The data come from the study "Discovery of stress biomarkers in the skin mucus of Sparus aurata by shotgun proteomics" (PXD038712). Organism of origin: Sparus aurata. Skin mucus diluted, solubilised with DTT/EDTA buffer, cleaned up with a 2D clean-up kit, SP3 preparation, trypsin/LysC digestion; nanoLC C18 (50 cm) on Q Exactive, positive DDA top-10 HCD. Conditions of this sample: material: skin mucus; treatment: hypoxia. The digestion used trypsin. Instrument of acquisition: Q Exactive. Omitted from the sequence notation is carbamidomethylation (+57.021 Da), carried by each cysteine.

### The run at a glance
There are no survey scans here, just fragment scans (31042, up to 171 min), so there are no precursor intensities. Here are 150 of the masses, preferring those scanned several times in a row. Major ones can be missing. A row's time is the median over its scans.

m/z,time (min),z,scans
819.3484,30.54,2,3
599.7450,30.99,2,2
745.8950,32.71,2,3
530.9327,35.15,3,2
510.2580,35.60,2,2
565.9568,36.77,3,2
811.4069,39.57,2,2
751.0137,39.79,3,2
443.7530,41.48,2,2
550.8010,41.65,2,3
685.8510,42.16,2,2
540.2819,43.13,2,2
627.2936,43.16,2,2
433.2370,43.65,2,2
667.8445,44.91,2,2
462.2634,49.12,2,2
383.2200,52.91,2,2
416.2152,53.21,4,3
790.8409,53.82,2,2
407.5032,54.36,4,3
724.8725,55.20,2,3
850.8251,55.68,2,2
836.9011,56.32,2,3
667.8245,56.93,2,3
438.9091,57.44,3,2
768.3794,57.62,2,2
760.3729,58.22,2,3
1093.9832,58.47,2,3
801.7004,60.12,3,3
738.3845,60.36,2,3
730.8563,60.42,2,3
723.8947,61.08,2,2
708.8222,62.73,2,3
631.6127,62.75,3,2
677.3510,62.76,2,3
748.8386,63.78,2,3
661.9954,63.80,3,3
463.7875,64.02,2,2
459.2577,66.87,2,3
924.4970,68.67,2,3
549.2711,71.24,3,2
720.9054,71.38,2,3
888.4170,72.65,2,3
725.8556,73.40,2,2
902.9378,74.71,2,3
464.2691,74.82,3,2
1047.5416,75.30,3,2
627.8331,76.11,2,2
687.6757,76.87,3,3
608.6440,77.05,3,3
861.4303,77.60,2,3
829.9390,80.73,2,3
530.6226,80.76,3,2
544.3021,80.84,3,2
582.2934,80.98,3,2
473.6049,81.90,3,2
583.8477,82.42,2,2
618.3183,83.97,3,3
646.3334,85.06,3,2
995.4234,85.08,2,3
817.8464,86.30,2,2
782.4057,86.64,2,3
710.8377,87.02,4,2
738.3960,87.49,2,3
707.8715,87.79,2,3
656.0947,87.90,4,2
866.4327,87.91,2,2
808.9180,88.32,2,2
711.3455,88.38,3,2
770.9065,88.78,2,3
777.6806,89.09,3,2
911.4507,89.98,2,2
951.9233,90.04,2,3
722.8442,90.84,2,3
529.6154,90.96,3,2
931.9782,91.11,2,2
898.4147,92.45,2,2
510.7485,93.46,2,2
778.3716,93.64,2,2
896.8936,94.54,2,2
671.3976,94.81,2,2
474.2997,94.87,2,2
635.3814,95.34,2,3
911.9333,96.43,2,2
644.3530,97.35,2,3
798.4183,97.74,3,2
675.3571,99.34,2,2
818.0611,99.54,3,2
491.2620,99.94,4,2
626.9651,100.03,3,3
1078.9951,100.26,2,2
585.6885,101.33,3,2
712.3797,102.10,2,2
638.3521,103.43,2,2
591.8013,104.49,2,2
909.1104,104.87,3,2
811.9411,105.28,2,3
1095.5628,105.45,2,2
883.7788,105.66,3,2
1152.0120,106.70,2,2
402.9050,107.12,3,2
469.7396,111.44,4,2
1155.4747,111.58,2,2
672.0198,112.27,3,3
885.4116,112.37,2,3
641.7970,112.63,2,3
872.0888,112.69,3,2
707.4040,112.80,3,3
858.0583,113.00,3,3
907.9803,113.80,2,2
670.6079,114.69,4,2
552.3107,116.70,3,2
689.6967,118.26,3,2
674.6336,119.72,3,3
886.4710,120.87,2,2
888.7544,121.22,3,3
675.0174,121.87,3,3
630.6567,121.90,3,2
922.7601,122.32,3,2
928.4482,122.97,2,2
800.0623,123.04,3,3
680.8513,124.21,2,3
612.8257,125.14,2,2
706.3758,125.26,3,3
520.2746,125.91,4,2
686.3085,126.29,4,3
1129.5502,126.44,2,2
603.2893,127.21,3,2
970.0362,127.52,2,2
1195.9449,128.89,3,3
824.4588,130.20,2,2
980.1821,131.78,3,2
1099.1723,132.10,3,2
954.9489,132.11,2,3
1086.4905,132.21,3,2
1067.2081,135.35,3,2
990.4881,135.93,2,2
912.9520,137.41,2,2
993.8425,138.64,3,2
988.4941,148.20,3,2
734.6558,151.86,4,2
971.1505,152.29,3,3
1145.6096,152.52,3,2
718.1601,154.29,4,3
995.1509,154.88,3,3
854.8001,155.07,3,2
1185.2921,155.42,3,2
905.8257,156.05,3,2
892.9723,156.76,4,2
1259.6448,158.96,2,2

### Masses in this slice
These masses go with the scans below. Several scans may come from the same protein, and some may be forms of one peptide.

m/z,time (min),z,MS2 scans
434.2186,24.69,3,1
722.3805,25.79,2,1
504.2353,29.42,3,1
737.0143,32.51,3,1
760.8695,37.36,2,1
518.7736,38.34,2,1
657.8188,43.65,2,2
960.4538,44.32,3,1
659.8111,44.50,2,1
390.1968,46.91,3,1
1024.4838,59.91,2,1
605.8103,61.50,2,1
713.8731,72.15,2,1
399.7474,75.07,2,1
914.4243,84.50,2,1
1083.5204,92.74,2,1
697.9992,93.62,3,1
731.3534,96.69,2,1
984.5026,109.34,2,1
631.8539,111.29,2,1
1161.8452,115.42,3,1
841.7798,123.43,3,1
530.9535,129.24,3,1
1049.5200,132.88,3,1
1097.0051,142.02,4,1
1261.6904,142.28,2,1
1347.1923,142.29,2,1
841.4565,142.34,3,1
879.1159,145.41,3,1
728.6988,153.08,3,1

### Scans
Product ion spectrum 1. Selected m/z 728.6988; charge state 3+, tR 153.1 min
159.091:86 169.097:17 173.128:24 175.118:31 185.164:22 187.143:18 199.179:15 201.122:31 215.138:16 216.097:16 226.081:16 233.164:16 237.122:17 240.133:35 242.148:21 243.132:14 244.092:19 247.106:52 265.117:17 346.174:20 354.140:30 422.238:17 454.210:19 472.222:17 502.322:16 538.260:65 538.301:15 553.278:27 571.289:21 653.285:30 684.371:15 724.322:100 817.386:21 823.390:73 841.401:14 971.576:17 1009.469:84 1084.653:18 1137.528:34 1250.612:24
Annotation: 175.118 y1; 538.260 y4; 653.285 y5; 724.322 y6; 823.390 y7; 1009.469 y8; 1137.528 y9; 1250.612 y10; 265.117 b2; 247.106 b2-H2O; 346.174 b3-H2O; 817.386 b8-H2O; 237.122 a2; 169.097 internal PA; 173.128 internal TV-CO; 201.122 internal TV; 240.133 internal PAA; 242.148 internal IQ; 472.222 internal PAAMT; 571.289 internal PAAMTV; 159.091 imm(W)
Possible sequences:
- YTVPAAMTVIQWVADFSER 99%
Protein: Cytoplasmic dynein 1 heavy chain 1 (DYNC1H1, A0A671V6I0)

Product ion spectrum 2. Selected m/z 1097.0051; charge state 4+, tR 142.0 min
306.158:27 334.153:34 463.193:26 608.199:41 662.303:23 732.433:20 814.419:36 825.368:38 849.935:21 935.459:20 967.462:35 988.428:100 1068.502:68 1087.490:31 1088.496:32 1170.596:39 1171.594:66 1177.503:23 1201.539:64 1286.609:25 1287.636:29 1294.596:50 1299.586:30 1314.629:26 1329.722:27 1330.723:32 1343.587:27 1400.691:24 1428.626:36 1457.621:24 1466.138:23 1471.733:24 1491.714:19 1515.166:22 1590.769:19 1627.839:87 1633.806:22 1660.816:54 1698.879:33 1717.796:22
Annotation: 662.303 y7; 825.368 y8; 988.428 y9; 1087.490 y10; 1201.539 y11; 1314.629 y12; 849.935 y15^2; 334.153 b2; 463.193 b3; 1428.626 b12; 1343.587 b24^2; 1457.621 b26^2; 306.158 a2; 1088.496 y10 isotope
Possible sequences:
- FWEVISDEHGIDPTGSYHGDSDLQLDRINVYYNEASGGK via the M+1 peak 85%
- another sequence or form 15%
Protein: a variant or close relative of Tubulin beta chain (LOC115573180, A0A671Y5C3)

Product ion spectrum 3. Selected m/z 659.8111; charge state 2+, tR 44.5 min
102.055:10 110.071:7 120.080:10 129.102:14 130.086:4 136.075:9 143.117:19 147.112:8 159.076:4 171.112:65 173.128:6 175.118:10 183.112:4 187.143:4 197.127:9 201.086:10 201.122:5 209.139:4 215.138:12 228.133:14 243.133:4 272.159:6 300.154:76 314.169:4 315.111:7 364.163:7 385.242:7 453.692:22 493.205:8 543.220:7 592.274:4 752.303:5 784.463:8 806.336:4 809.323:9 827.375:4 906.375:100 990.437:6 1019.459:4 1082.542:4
Annotation: 147.112 y1; 364.163 y3; 493.205 y4; 592.274 y5; 752.303 y6; 809.323 y7; 906.375 y8; 453.692 y8^2; 1019.459 y9; 171.112 b2; 300.154 b3; 129.102 y1-H2O; 130.086 y1-NH3; 143.117 a2; 272.159 a3; 201.086 internal AE; 215.138 internal EI-CO; 243.133 internal EI; 314.169 internal AEI; 315.111 internal PGC; 543.220 internal PGCVE; 102.055 imm(E)
Possible sequences:
- VAEIPGCVEGCK 99%
Protein: Fc gamma binding protein (FCGBP, A0A671TVG4)

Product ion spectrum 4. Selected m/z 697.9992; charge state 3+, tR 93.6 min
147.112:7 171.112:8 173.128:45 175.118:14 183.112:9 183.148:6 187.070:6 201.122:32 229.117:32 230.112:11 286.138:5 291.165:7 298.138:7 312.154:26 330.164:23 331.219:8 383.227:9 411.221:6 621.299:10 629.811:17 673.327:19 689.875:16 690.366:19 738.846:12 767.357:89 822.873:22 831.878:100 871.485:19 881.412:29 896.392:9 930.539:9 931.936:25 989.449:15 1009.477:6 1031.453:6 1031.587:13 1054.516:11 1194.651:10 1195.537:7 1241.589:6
Annotation: no assignments
Possible sequences: no reliable match

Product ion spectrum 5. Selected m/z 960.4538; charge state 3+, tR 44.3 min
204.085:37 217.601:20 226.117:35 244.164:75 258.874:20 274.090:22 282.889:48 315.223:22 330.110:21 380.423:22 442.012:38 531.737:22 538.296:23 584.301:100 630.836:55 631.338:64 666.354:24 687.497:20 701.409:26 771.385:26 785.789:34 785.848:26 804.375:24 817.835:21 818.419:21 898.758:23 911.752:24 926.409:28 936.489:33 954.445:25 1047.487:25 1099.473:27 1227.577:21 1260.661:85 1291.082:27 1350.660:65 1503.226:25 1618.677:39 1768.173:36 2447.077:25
Annotation: 244.164 y2; 584.301 y6; 936.489 y9; 1260.661 y12; 630.836 y12^2; 666.354 y13^2; 1618.677 b15; 954.445 p-NH3^3; 631.338 y12^2 isotope
Possible sequences:
- GQIEDKADVDMDTEAPQVSHKPGGEPK via the M+1 peak 60%
- another sequence or form 40%
Protein: Cytoplasmic dynein 1 heavy chain 1 (DYNC1H1, A0A671V6I0), if the peptide is right

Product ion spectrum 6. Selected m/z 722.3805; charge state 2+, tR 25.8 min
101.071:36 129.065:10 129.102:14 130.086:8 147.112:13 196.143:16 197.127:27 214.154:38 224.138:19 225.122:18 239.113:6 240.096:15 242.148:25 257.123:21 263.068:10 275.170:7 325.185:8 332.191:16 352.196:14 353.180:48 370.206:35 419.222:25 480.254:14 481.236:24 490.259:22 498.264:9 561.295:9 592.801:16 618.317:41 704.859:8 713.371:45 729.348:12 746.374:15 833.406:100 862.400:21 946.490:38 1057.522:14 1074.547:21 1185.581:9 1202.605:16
Annotation: 147.112 y1; 275.170 y3; 332.191 y4; 419.222 y5; 490.259 y6; 561.295 y7; 618.317 y8; 746.374 y9; 833.406 y10; 946.490 y11; 1074.547 y12; 1202.605 y13; 242.148 b2; 370.206 b3; 498.264 b4; 129.102 y1-H2O; 130.086 y1-NH3; 729.348 y9-NH3; 1057.522 y12-NH3; 1185.581 y13-NH3; 592.801 y13-H2O^2; 224.138 b2-H2O; 225.122 b2-NH3; 352.196 b3-H2O; 353.180 b3-NH3; 480.254 b4-H2O; 481.236 b4-NH3; 101.071 a1; 214.154 a2; 713.371 p-H2O^2; 129.065 internal GA; 257.123 internal QQ
Possible sequences:
- QLQQISQGAASGGAK 99%
Protein: Cytoplasmic dynein 1 heavy chain 1 (DYNC1H1, A0A671V6I0)

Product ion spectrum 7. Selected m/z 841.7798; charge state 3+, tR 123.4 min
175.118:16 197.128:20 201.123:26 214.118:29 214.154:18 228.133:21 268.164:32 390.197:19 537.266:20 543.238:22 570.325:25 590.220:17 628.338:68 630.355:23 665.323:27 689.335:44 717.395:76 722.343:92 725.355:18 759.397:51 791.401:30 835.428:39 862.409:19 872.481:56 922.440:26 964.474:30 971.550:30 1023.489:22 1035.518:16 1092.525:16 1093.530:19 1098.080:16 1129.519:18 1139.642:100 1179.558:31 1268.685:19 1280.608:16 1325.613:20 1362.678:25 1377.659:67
Annotation: 630.355 y6; 759.397 y7; 872.481 y8; 971.550 y9; 1139.642 y11; 570.325 y11^2; 1268.685 y12; 1098.080 y20^2; 214.154 a2; 268.164 internal PAV
Possible sequences:
- QLSVKEDLDQVEPAVIEAQNAVK 90%
Protein: Cytoplasmic dynein 1 heavy chain 1 (DYNC1H1, A0A671V6I0)

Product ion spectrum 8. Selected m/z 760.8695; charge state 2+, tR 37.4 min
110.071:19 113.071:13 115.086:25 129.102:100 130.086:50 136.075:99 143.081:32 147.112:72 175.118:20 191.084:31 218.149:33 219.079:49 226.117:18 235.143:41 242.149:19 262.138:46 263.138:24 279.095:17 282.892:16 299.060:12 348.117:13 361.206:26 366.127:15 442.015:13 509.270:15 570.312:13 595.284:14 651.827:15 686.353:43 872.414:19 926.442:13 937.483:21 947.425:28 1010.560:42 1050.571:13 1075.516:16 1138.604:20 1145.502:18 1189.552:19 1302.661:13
Annotation: 147.112 y1; 262.138 y2; 361.206 y3; 947.425 y8; 1075.516 y9; 1189.552 y10; 595.284 y10^2; 651.827 y11^2; 219.079 b2; 129.102 y1-H2O; 130.086 y1-NH3; 191.084 a2
Possible sequences:
- SMLNKDDNEIVDK 99%
Protein: ABR activator of RhoGEF and GTPase (ABR, A0A671YJU5)

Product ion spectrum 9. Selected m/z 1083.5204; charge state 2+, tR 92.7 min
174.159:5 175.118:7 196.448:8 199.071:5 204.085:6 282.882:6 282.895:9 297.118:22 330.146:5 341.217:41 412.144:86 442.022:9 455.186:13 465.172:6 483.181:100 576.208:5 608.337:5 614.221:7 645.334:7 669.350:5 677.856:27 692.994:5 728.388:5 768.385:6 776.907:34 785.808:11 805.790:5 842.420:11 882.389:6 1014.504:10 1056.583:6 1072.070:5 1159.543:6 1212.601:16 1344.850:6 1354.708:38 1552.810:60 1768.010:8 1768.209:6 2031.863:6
Annotation: 341.217 y3; 1056.583 y10; 1354.708 y13; 677.856 y13^2; 728.388 y14^2; 1552.810 y15; 776.907 y15^2; 842.420 y16^2; 297.118 b3; 412.144 b4; 483.181 b5; 614.221 b6; 669.350 y13-NH3^2; 465.172 b5-H2O; 455.186 a5; 330.146 internal MPT
Possible sequences:
- (-17.03)-QGQDAMPTPNSAMSALNKPPK 90%
Protein: Microtubule-associated protein RP/EB family member 1 (MAPRE1, A0A671Z0T7)

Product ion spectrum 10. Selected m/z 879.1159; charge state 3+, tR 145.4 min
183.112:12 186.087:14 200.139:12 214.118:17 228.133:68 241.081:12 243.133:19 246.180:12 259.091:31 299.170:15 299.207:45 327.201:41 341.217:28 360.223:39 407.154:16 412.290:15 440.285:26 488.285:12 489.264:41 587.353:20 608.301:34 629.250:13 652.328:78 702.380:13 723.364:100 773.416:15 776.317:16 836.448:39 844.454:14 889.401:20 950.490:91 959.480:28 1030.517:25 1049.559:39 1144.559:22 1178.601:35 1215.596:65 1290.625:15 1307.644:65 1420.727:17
Annotation: 246.180 y2; 360.223 y3; 489.264 y4; 652.328 y5; 723.364 y6; 836.448 y7; 950.490 y8; 1049.559 y9; 1178.601 y10; 1307.644 y11; 1420.727 y12; 228.133 b3; 327.201 b4; 440.285 b5; 587.353 b6; 702.380 b7; 773.416 b8; 844.454 b9; 959.480 b10; 1030.517 b11; 1144.559 b12; 1215.596 b13; 1290.625 y11-NH3; 200.139 a3; 299.207 a4; 412.290 a5; 186.087 internal AN; 214.118 internal VN; 241.081 internal EE-H2O; 243.133 internal IE; 259.091 internal EE; 299.170 internal NAI; 341.217 internal AGVL; 407.154 internal YEN
Possible sequences:
- VAGVLFDAADANAIEEVNLAYENVK 99%
Protein: Cytoplasmic dynein 1 heavy chain 1 (DYNC1H1, A0A671V6I0)

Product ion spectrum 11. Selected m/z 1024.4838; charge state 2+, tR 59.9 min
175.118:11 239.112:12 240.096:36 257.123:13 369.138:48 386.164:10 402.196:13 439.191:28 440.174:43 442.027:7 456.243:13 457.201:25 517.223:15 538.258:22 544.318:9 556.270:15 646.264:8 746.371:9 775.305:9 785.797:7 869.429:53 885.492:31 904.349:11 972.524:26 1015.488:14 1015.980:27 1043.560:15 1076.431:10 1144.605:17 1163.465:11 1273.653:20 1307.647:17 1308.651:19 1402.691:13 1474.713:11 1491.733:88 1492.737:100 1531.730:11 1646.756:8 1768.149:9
Annotation: 175.118 y1; 544.318 y4; 885.492 y7; 972.524 y8; 1043.560 y9; 1144.605 y10; 1273.653 y11; 1402.691 y12; 1531.730 y13; 1646.756 y14; 402.196 b4; 517.223 b5; 646.264 b6; 775.305 b7; 904.349 b8; 1076.431 b10; 1163.465 b11
Possible sequences:
- KGTDDEEETASPMLQIQR 99%
Protein: Cytoplasmic dynein 1 heavy chain 1 (DYNC1H1, A0A671V6I0)
Another precursor seems to contribute: QQEAVPSPNNLPASTGPPDK/2 at m/z 1024.01, with 257.123 b2; 386.164 b3; 456.243 y4; 457.201 b4; 556.270 b5; 869.429 y9; 1307.647 y13; 1491.733 y15

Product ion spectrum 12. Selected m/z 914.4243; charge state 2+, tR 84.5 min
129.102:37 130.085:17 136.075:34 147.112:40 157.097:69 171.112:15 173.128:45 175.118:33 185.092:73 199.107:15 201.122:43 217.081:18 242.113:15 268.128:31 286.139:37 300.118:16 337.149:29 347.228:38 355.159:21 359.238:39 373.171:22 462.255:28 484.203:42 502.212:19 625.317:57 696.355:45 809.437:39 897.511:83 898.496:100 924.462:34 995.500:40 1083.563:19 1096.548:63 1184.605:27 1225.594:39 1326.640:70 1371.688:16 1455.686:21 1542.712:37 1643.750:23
Annotation: no assignments
Possible sequences: unassigned

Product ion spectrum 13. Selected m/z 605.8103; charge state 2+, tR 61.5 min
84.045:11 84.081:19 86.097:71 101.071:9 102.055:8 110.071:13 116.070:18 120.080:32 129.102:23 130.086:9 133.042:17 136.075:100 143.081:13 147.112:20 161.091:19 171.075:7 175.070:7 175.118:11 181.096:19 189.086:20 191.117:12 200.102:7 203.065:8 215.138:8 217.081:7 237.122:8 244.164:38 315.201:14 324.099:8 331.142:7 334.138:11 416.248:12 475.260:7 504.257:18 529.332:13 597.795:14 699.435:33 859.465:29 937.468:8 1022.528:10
Annotation: 147.112 y1; 244.164 y2; 315.201 y3; 416.248 y4; 529.332 y5; 699.435 y7; 859.465 y8; 1022.528 y9; 189.086 b2; 129.102 y1-H2O; 130.086 y1-NH3; 171.075 b2-H2O; 334.138 b3-H2O; 161.091 a2; 215.138 internal LT; 324.099 internal YC; 331.142 internal CGI; 84.081 imm(K-NH3); 86.097 imm(L/I); 133.042 imm(C(cam)); 136.075 imm(Y)
Possible sequences:
- STYCGILTAPK 99%
Protein: Fc gamma binding protein (FCGBP, A0A671TVG4)

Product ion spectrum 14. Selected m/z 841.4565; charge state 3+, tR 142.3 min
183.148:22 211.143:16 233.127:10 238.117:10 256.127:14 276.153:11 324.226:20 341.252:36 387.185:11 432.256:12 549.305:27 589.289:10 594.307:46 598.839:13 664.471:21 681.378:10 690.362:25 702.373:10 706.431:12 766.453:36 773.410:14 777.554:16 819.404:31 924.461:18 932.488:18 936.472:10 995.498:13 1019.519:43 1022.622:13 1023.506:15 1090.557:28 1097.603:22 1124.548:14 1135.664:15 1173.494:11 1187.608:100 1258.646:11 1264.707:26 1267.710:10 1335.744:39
Annotation: 276.153 y2; 690.362 y6; 819.404 y7; 932.488 y8; 1019.519 y9; 1090.557 y10; 1187.608 y11; 594.307 y11^2; 1258.646 y12; 341.252 b3; 664.471 b6; 777.554 b7; 1135.664 b11; 1264.707 b12; 1335.744 b13; 387.185 y3-H2O; 324.226 b3-NH3; 211.143 b4-NH3^2; 238.117 internal PAS-H2O; 256.127 internal PAS; 681.378 internal PLLLED
Possible sequences:
- KLVPLLLEDGGEAPASLETALEEK 99%
Protein: Cytoplasmic dynein 1 heavy chain 1 (DYNC1H1, A0A671V6I0)
Another precursor seems to contribute: RLPALTNPYAVAMTSYALAQENK/3 at m/z 841.44, with 589.289 y5; 702.373 y6; 766.453 b7; 773.410 y7; 936.472 y8; 1023.506 y9; 1097.603 b10; 1124.548 y10; 1267.710 b12

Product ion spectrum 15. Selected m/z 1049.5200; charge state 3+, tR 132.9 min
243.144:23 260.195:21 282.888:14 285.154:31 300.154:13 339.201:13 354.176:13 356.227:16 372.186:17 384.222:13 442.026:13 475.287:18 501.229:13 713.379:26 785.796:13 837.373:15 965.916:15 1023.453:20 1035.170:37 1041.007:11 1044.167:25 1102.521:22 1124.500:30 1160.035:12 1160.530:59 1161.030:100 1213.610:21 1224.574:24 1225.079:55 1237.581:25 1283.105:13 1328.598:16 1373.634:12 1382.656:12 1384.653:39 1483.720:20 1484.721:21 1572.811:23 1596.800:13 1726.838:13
Annotation: 260.195 y2; 1160.530 y21^2; 1224.574 y22^2; 285.154 b3; 384.222 b4; 356.227 a4; 1161.030 y21^2 isotope; 1225.079 y22^2 isotope
Possible sequences:
- VANVSARKPGMGGGDEERVELMNEVEMLK via the M+1 peak 60%
- another sequence or form 40%
Protein: Microtubule-associated protein RP/EB family member 1 (MAPRE1, A0A671Z0T7), if the peptide is right

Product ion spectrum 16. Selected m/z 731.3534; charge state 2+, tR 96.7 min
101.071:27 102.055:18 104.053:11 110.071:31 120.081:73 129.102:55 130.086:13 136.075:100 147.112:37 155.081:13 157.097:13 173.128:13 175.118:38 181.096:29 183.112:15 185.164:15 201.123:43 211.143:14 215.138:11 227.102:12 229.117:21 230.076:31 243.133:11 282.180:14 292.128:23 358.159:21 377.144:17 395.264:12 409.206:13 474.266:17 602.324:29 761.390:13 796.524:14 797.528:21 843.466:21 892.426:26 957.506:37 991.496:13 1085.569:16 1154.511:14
Annotation: 175.118 y1; 474.266 y4; 602.324 y5; 843.466 y7; 957.506 y8; 1085.569 y9; 230.076 b2; 377.144 b3; 101.071 imm(Q); 120.081 imm(F)
Possible sequences:
- NDFQNLQQALDR 90%
Protein: Speckle targeted PIP5K1A-regulated poly(A) polymerase (tut1, A0A671VEW4)

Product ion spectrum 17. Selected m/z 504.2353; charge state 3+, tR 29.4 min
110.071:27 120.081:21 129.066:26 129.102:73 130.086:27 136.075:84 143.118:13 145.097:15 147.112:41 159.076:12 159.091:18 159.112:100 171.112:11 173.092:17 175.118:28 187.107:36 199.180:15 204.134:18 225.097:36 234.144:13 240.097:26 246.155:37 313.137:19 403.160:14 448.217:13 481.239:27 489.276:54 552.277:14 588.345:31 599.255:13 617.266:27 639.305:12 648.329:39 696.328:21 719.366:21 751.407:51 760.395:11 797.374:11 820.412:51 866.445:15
Annotation: 147.112 y1; 204.134 y2; 481.239 y5; 552.277 y6; 639.305 y7; 696.328 y8; 797.374 y9; 225.097 b2; 617.266 b6; 129.102 y1-H2O; 130.086 y1-NH3; 187.107 y2-NH3; 599.255 b6-H2O; 110.071 imm(H); 120.081 imm(F); 136.075 imm(Y)
Possible sequences:
- SHTSFGPTGSAGGYGK 99%
Protein: ATP-dependent RNA helicase DDX42 (DDX42, A0A671YEZ9)

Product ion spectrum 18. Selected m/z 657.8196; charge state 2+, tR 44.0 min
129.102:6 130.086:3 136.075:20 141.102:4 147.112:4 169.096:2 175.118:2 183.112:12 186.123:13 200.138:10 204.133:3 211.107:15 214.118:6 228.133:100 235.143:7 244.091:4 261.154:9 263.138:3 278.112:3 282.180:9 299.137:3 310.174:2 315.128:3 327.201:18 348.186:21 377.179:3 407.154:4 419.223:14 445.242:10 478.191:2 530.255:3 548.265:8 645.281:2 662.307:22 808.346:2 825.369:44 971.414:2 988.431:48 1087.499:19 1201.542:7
Annotation: 147.112 y1; 204.133 y2; 261.154 y3; 348.186 y4; 419.223 y5; 548.265 y6; 662.307 y7; 825.369 y8; 988.431 y9; 1087.499 y10; 1201.542 y11; 228.133 b2; 327.201 b3; 129.102 y1-H2O; 130.086 y1-NH3; 186.123 y2-H2O; 530.255 y6-H2O; 645.281 y7-NH3; 808.346 y8-NH3; 971.414 y9-NH3; 211.107 b2-NH3; 310.174 b3-NH3; 200.138 a2; 214.118 internal NV; 235.143 internal VY-CO; 244.091 internal NE; 263.138 internal VY; 278.112 internal YN; 315.128 internal NEA; 377.179 internal NVY; 407.154 internal YNE; 478.191 internal YNEA; 136.075 imm(Y)
Possible sequences:
- INVYYNEASGGK 99%
Protein: a variant or close relative of Tubulin beta chain (LOC115573180, A0A671Y5C3)

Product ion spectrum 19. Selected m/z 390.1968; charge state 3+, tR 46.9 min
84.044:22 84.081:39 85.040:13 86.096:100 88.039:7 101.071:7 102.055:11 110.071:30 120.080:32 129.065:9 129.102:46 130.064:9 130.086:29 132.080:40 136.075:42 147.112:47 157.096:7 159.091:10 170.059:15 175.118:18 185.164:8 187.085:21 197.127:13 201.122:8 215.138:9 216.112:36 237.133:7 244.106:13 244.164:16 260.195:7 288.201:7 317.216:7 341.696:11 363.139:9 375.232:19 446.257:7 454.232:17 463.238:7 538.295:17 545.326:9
Annotation: 147.112 y1; 260.195 y2; 317.216 y3; 446.257 y4; 545.326 y5; 341.696 y6^2; 463.238 y8^2; 244.106 b2; 129.102 y1-H2O; 130.086 y1-NH3; 454.232 y8-H2O^2; 216.112 a2; 237.133 internal HV; 84.044 imm(E-H2O); 84.081 imm(K-NH3); 86.096 imm(L/I); 102.055 imm(E); 110.071 imm(H); 159.091 imm(W)
Possible sequences:
- GWENHVEGLK 99%
Protein: Cytoplasmic dynein 1 heavy chain 1 (DYNC1H1, A0A671V6I0)

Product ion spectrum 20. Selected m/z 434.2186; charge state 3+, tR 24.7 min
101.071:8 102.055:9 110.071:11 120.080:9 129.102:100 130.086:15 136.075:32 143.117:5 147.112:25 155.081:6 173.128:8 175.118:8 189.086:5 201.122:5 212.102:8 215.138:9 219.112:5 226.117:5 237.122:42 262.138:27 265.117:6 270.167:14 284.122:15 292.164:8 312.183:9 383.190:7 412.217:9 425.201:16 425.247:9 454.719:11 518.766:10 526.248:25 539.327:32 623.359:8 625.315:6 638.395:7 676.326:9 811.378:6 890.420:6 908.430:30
Annotation: 147.112 y1; 262.138 y2; 425.201 y3; 526.248 y4; 625.315 y5; 811.378 y7; 908.430 y8; 454.719 y8^2; 518.766 y9^2; 265.117 b2; 676.326 b6; 129.102 y1-H2O; 130.086 y1-NH3; 890.420 y8-H2O; 237.122 a2; 155.081 internal PG; 173.128 internal VT-CO; 201.122 internal VT; 284.122 internal PGE; 292.164 internal YK; 383.190 internal PGEV; 412.217 internal KPGE; 102.055 imm(E); 136.075 imm(Y)
Possible sequences:
- TYKPGEVTYDK 99%
Protein: Fc gamma binding protein (FCGBP, A0A671TVG4)

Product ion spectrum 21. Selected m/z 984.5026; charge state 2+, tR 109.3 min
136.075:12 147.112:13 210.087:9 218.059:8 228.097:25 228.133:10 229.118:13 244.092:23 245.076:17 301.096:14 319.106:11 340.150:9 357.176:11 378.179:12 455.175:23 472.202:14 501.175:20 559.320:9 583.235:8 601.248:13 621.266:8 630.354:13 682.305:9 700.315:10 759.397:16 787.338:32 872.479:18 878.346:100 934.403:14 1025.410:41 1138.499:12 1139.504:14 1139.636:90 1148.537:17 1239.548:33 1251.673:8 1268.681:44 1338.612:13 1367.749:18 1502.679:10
Relative to scan 7, the neutral mass is about 555.33 Da lighter. Shared peaks include scan 7's y6, y7, y8, y11 and y12.
Annotation: 147.112 y1; 559.320 y5; 630.354 y6; 759.397 y7; 872.479 y8; 1139.636 y11; 1268.681 y12; 1367.749 y13; 245.076 b2; 601.248 b5; 700.315 b6; 340.150 b3-H2O; 455.175 b4-H2O; 583.235 b5-H2O; 682.305 b6-H2O; 228.133 internal QV; 229.118 internal DL; 244.092 internal DQ; 357.176 internal LDQ; 472.202 internal DLDQ
Possible sequences:
- EDLDQVEPAVIEAQNAVK 99%
Protein: Cytoplasmic dynein 1 heavy chain 1 (DYNC1H1, A0A671V6I0)
Another precursor seems to contribute: GCTM(+15.99)YVTLFPCNECAK/2 at m/z 983.91, with 218.059 b2; 319.106 b3; 378.179 y3; 621.266 y5; 878.346 y7; 1025.410 y8; 1138.499 y9; 1239.548 y10; 1338.612 y11

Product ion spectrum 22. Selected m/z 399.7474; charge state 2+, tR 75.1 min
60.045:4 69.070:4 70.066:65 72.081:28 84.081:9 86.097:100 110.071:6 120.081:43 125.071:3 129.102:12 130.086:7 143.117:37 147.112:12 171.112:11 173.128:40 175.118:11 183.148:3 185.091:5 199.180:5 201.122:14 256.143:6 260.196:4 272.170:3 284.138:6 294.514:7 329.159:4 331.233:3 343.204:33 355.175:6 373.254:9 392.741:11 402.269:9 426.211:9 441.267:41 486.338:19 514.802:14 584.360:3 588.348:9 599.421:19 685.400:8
Annotation: 147.112 y1; 260.196 y2; 331.233 y3; 402.269 y4; 588.348 y5; 685.400 y6; 343.204 y6^2; 129.102 y1-H2O; 130.086 y1-NH3; 183.148 a2; 329.159 internal WAA; 355.175 internal PWA; 426.211 internal PWAA; 70.066 imm(P); 84.081 imm(K-NH3); 86.097 imm(L/I)
Possible sequences:
- IPWAALK 99%
Protein: Cytoplasmic dynein 1 heavy chain 1 (DYNC1H1, A0A671V6I0)

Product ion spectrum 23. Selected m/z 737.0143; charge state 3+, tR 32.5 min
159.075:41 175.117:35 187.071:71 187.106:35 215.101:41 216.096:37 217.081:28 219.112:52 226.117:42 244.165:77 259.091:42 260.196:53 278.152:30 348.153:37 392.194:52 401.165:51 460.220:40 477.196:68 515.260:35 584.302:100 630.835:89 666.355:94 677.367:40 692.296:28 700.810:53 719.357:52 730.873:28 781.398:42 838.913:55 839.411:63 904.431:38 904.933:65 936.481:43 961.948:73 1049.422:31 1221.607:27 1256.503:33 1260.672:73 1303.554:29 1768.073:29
Annotation: 244.165 y2; 187.106 y3^2; 584.302 y6; 936.481 y9; 1260.672 y12; 630.835 y12^2; 666.355 y13^2; 730.873 y14^2; 781.398 y15^2; 838.913 y16^2; 904.431 y17^2; 961.948 y18^2; 187.071 b2; 401.165 b4; 159.075 a2; 215.101 internal DV; 217.081 internal DT; 226.117 internal PQ; 677.367 internal PQVSHK; 839.411 y16^2 isotope; 904.933 y17^2 isotope
Possible sequences:
- ADVDMDTEAPQVSHKPGGEPK via the M+1 peak 99%
Protein: Cytoplasmic dynein 1 heavy chain 1 (DYNC1H1, A0A671V6I0)

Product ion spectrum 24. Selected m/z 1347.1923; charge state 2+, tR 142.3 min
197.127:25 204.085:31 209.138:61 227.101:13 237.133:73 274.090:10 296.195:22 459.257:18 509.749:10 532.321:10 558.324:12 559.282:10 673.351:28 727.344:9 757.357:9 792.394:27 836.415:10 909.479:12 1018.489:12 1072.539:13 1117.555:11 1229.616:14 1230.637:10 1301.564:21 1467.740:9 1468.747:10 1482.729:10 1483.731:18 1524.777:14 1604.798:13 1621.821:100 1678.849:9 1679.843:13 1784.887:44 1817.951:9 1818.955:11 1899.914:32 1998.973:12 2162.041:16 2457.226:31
Annotation: 757.357 y6; 1467.740 y13; 1524.777 y14; 1621.821 y15; 1784.887 y16; 1899.914 y17; 1998.973 y18; 2162.041 y19; 2457.226 y22; 237.133 b2; 532.321 b5; 909.479 b8; 1072.539 b9; 1604.798 y15-NH3; 209.138 a2; 197.127 internal VP; 296.195 internal VPV; 459.257 internal PVVY; 558.324 internal PVVYV; 673.351 internal PVVYVD; 1468.747 y13 isotope
Possible sequences:
- HVPVVYVDYPGPASLTQIYGTFNR 90%
Protein: Cytoplasmic dynein 1 heavy chain 1 (DYNC1H1, A0A671V6I0)

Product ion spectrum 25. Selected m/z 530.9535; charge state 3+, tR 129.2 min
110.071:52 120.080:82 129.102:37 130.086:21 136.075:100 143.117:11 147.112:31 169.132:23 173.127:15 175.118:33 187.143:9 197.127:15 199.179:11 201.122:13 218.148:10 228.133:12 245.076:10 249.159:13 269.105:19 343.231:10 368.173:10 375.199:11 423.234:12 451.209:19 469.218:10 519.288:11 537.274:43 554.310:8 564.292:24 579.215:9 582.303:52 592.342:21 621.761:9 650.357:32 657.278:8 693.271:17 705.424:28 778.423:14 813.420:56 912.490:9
Annotation: 175.118 y1; 423.234 y3; 537.274 y4; 650.357 y5; 813.420 y6; 912.490 y7; 269.105 b2; 368.173 b3; 469.218 b4; 582.303 b5; 778.423 b7; 451.209 b4-H2O; 564.292 b5-H2O; 554.310 a5; 169.132 internal PV-CO; 173.127 internal VT-CO; 197.127 internal PV; 201.122 internal VT; 228.133 internal LN; 375.199 internal LNF; 110.071 imm(H); 120.080 imm(F); 136.075 imm(Y)
Possible sequences:
- HMVTLPVYLNFTR 99%
Protein: Cytoplasmic dynein 1 heavy chain 1 (DYNC1H1, A0A671V6I0)

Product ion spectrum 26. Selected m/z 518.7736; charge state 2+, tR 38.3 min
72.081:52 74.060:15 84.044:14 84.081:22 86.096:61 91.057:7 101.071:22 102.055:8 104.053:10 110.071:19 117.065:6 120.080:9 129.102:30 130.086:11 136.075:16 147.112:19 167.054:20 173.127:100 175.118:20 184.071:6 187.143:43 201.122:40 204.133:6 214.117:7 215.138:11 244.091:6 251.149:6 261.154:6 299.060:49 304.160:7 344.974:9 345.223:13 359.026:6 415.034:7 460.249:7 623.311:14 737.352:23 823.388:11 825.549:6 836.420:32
Annotation: 175.118 y1; 345.223 y3; 460.249 y4; 623.311 y5; 737.352 y6; 836.420 y7; 201.122 b2; 74.060 a1; 173.127 a2; 214.117 internal VN; 72.081 imm(V); 136.075 imm(Y)
Possible sequences:
- TVVNYDVAR 99%
Protein: ATP-dependent RNA helicase DDX42 (DDX42, A0A671YEZ9)

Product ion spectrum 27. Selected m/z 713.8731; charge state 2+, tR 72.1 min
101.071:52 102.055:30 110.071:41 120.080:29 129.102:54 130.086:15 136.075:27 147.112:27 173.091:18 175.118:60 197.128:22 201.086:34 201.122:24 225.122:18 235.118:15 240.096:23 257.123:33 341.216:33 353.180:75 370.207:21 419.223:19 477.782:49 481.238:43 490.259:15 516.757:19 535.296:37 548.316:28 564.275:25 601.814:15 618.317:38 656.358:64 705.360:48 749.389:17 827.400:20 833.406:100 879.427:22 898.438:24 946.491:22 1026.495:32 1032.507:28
Compared with scan 6, the neutral mass is about 17.01 Da lighter. The peaks in common include scan 6's y1, y5, y6, y8, y10 and y11. Shifted by that mass: that scan's b4 to 481.238.
Annotation: 147.112 y1; 419.223 y5; 490.259 y6; 618.317 y8; 833.406 y10; 946.491 y11; 225.122 b2; 353.180 b3; 481.238 b4; 129.102 y1-H2O; 130.086 y1-NH3; 201.122 y2-NH3; 197.128 a2; 257.123 internal QGA; 370.207 internal LQQ; 101.071 imm(Q)
Possible sequences:
- (-17.03)-QLQQISQGAASGGAK 90%
Protein: Cytoplasmic dynein 1 heavy chain 1 (DYNC1H1, A0A671V6I0)

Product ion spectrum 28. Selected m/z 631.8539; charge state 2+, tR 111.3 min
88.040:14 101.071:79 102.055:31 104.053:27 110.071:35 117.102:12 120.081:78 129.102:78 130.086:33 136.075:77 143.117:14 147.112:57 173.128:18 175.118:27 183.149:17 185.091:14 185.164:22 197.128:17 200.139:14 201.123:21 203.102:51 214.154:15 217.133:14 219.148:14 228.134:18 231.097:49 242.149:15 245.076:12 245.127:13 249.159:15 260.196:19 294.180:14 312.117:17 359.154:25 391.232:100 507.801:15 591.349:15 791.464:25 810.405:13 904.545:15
Annotation: 147.112 y1; 294.180 y2; 391.232 y3; 591.349 y5; 791.464 y7; 904.545 y8; 231.097 b2; 359.154 b3; 129.102 y1-H2O; 130.086 y1-NH3; 507.801 y9-H2O^2; 203.102 a2; 173.128 internal LS-CO; 201.123 internal LS; 214.154 internal QL-CO; 217.133 internal PF-CO; 242.149 internal QL; 245.127 internal PF; 101.071 imm(Q); 102.055 imm(E); 120.081 imm(F)
Possible sequences:
- TEQLSISIPFK 99%
Protein: Speckle targeted PIP5K1A-regulated poly(A) polymerase (tut1, A0A671VEW4)

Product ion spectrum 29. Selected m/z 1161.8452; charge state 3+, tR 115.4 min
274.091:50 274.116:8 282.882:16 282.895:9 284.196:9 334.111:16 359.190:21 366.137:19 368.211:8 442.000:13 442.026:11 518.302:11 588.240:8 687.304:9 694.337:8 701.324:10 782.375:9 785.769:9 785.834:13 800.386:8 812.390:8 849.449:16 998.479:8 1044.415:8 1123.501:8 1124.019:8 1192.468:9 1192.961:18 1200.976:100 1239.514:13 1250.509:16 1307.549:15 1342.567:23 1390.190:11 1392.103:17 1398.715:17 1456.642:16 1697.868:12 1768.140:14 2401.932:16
Annotation: 518.302 y4; 1239.514 y10; 1200.976 y21^2; 1250.509 y22^2; 1342.567 y24^2; 1392.103 y25^2; 701.324 b6; 800.386 b7; 1192.468 y21-NH3^2; 782.375 b7-H2O; 284.196 internal VAL; 1192.961 y21-NH3^2 isotope
Possible sequences:
- LGESWQVALVPGCSSACQGAWCQACSDSQRK 60%
- another sequence or form 40%
Protein: Fc gamma binding protein (FCGBP, A0A671TVG4), if the peptide is right

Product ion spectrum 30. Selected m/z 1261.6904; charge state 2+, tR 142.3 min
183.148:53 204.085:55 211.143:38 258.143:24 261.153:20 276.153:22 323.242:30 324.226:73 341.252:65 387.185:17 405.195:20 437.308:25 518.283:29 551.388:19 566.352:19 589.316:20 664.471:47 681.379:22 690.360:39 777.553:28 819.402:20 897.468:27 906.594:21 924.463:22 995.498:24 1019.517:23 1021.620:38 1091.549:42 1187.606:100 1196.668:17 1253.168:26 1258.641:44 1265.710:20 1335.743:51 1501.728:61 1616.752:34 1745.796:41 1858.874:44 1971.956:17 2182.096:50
Same neutral mass as scan 14, at another charge and at about the same time. Shared peaks include scan 14's b7, b13, y2, y6, y7, y9, y11 and y12.
Annotation: 276.153 y2; 405.195 y3; 518.283 y4; 589.316 y5; 690.360 y6; 819.402 y7; 1019.517 y9; 1187.606 y11; 1258.641 y12; 1501.728 y15; 1616.752 y16; 1745.796 y17; 1858.874 y18; 1971.956 y19; 2182.096 y21; 1091.549 y21^2; 341.252 b3; 551.388 b5; 664.471 b6; 777.553 b7; 906.594 b8; 1021.620 b9; 1335.743 b13; 258.143 y2-H2O; 387.185 y3-H2O; 323.242 b3-H2O; 324.226 b3-NH3; 1253.168 p-NH3^2; 183.148 internal PL-CO; 211.143 internal PL; 437.308 internal PLLL; 566.352 internal PLLLE; 681.379 internal PLLLED
Possible sequences:
- KLVPLLLEDGGEAPASLETALEEK 90%
Protein: Cytoplasmic dynein 1 heavy chain 1 (DYNC1H1, A0A671V6I0)

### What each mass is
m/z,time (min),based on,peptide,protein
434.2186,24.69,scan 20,TYKPGEVTYDK,FCGBP
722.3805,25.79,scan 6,QLQQISQGAASGGAK,DYNC1H1
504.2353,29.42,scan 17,SHTSFGPTGSAGGYGK,DDX42
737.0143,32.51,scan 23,ADVDMDTEAPQVSHKPGGEPK via the M+1 peak,DYNC1H1
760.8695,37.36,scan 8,SMLNKDDNEIVDK,ABR
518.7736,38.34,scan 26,TVVNYDVAR,DDX42
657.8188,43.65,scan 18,INVYYNEASGGK,a variant or close relative of Tubulin beta chain (A0A671Y5C3)
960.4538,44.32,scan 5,GQIEDKADVDMDTEAPQVSHKPGGEPK via the M+1 peak (uncertain),"DYNC1H1, if the peptide is right"
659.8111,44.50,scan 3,VAEIPGCVEGCK,FCGBP
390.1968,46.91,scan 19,GWENHVEGLK,DYNC1H1
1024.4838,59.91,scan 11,KGTDDEEETASPMLQIQR,DYNC1H1
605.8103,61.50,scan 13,STYCGILTAPK,FCGBP
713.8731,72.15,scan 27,(-17.03)-QLQQISQGAASGGAK,DYNC1H1
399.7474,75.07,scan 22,IPWAALK,DYNC1H1
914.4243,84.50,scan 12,not assigned,-
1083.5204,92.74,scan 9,(-17.03)-QGQDAMPTPNSAMSALNKPPK,MAPRE1
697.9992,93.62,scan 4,not assigned,-
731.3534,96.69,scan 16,NDFQNLQQALDR,tut1
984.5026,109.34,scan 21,EDLDQVEPAVIEAQNAVK,DYNC1H1
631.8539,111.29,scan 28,TEQLSISIPFK,tut1
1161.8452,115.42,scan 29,LGESWQVALVPGCSSACQGAWCQACSDSQRK (uncertain),"FCGBP, if the peptide is right"
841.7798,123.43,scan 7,QLSVKEDLDQVEPAVIEAQNAVK,DYNC1H1
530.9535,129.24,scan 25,HMVTLPVYLNFTR,DYNC1H1
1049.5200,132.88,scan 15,VANVSARKPGMGGGDEERVELMNEVEMLK via the M+1 peak (uncertain),"MAPRE1, if the peptide is right"
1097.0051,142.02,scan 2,FWEVISDEHGIDPTGSYHGDSDLQLDRINVYYNEASGGK via the M+1 peak,a variant or close relative of Tubulin beta chain (A0A671Y5C3)
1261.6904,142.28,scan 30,KLVPLLLEDGGEAPASLETALEEK,DYNC1H1
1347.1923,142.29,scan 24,HVPVVYVDYPGPASLTQIYGTFNR,DYNC1H1
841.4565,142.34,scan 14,KLVPLLLEDGGEAPASLETALEEK,DYNC1H1
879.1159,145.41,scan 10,VAGVLFDAADANAIEEVNLAYENVK,DYNC1H1
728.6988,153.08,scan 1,YTVPAAMTVIQWVADFSER,DYNC1H1

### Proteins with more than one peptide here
- Scans 1, 6, 7, 10, 11, 14, 19, 21, 22, 23, 24, 25, 27 and 30: 12 peptides of Cytoplasmic dynein 1 heavy chain 1 (DYNC1H1, A0A671V6I0). These scans cover residues 34-57, 505-529, 670-679, 932-952, 2396-2413, 2726-2749, 3271-3293, 4234-4240, 4462-4480, 4483-4497 and 4597-4609 of its 4640 residues. Scan 5 may belong here too.
- Scans 2 and 18: 2 peptides of Tubulin beta chain (LOC115573180, A0A671Y5C3) or of its close relatives.
- Scans 3, 13 and 20: 3 peptides of Fc gamma binding protein (FCGBP, A0A671TVG4). These scans cover residues 978-989, 1397-1407 and 1532-1542 of its 2948 residues. Scan 29 may belong here too.
- Scans 16 and 28: 2 peptides of Speckle targeted PIP5K1A-regulated poly(A) polymerase (tut1, A0A671VEW4). These scans cover residues 137-148 and 552-562 of its 797 residues.
- Scans 17 and 26: 2 peptides of ATP-dependent RNA helicase DDX42 (DDX42, A0A671YEZ9). These scans cover residues 36-51 and 569-577 of its 908 residues.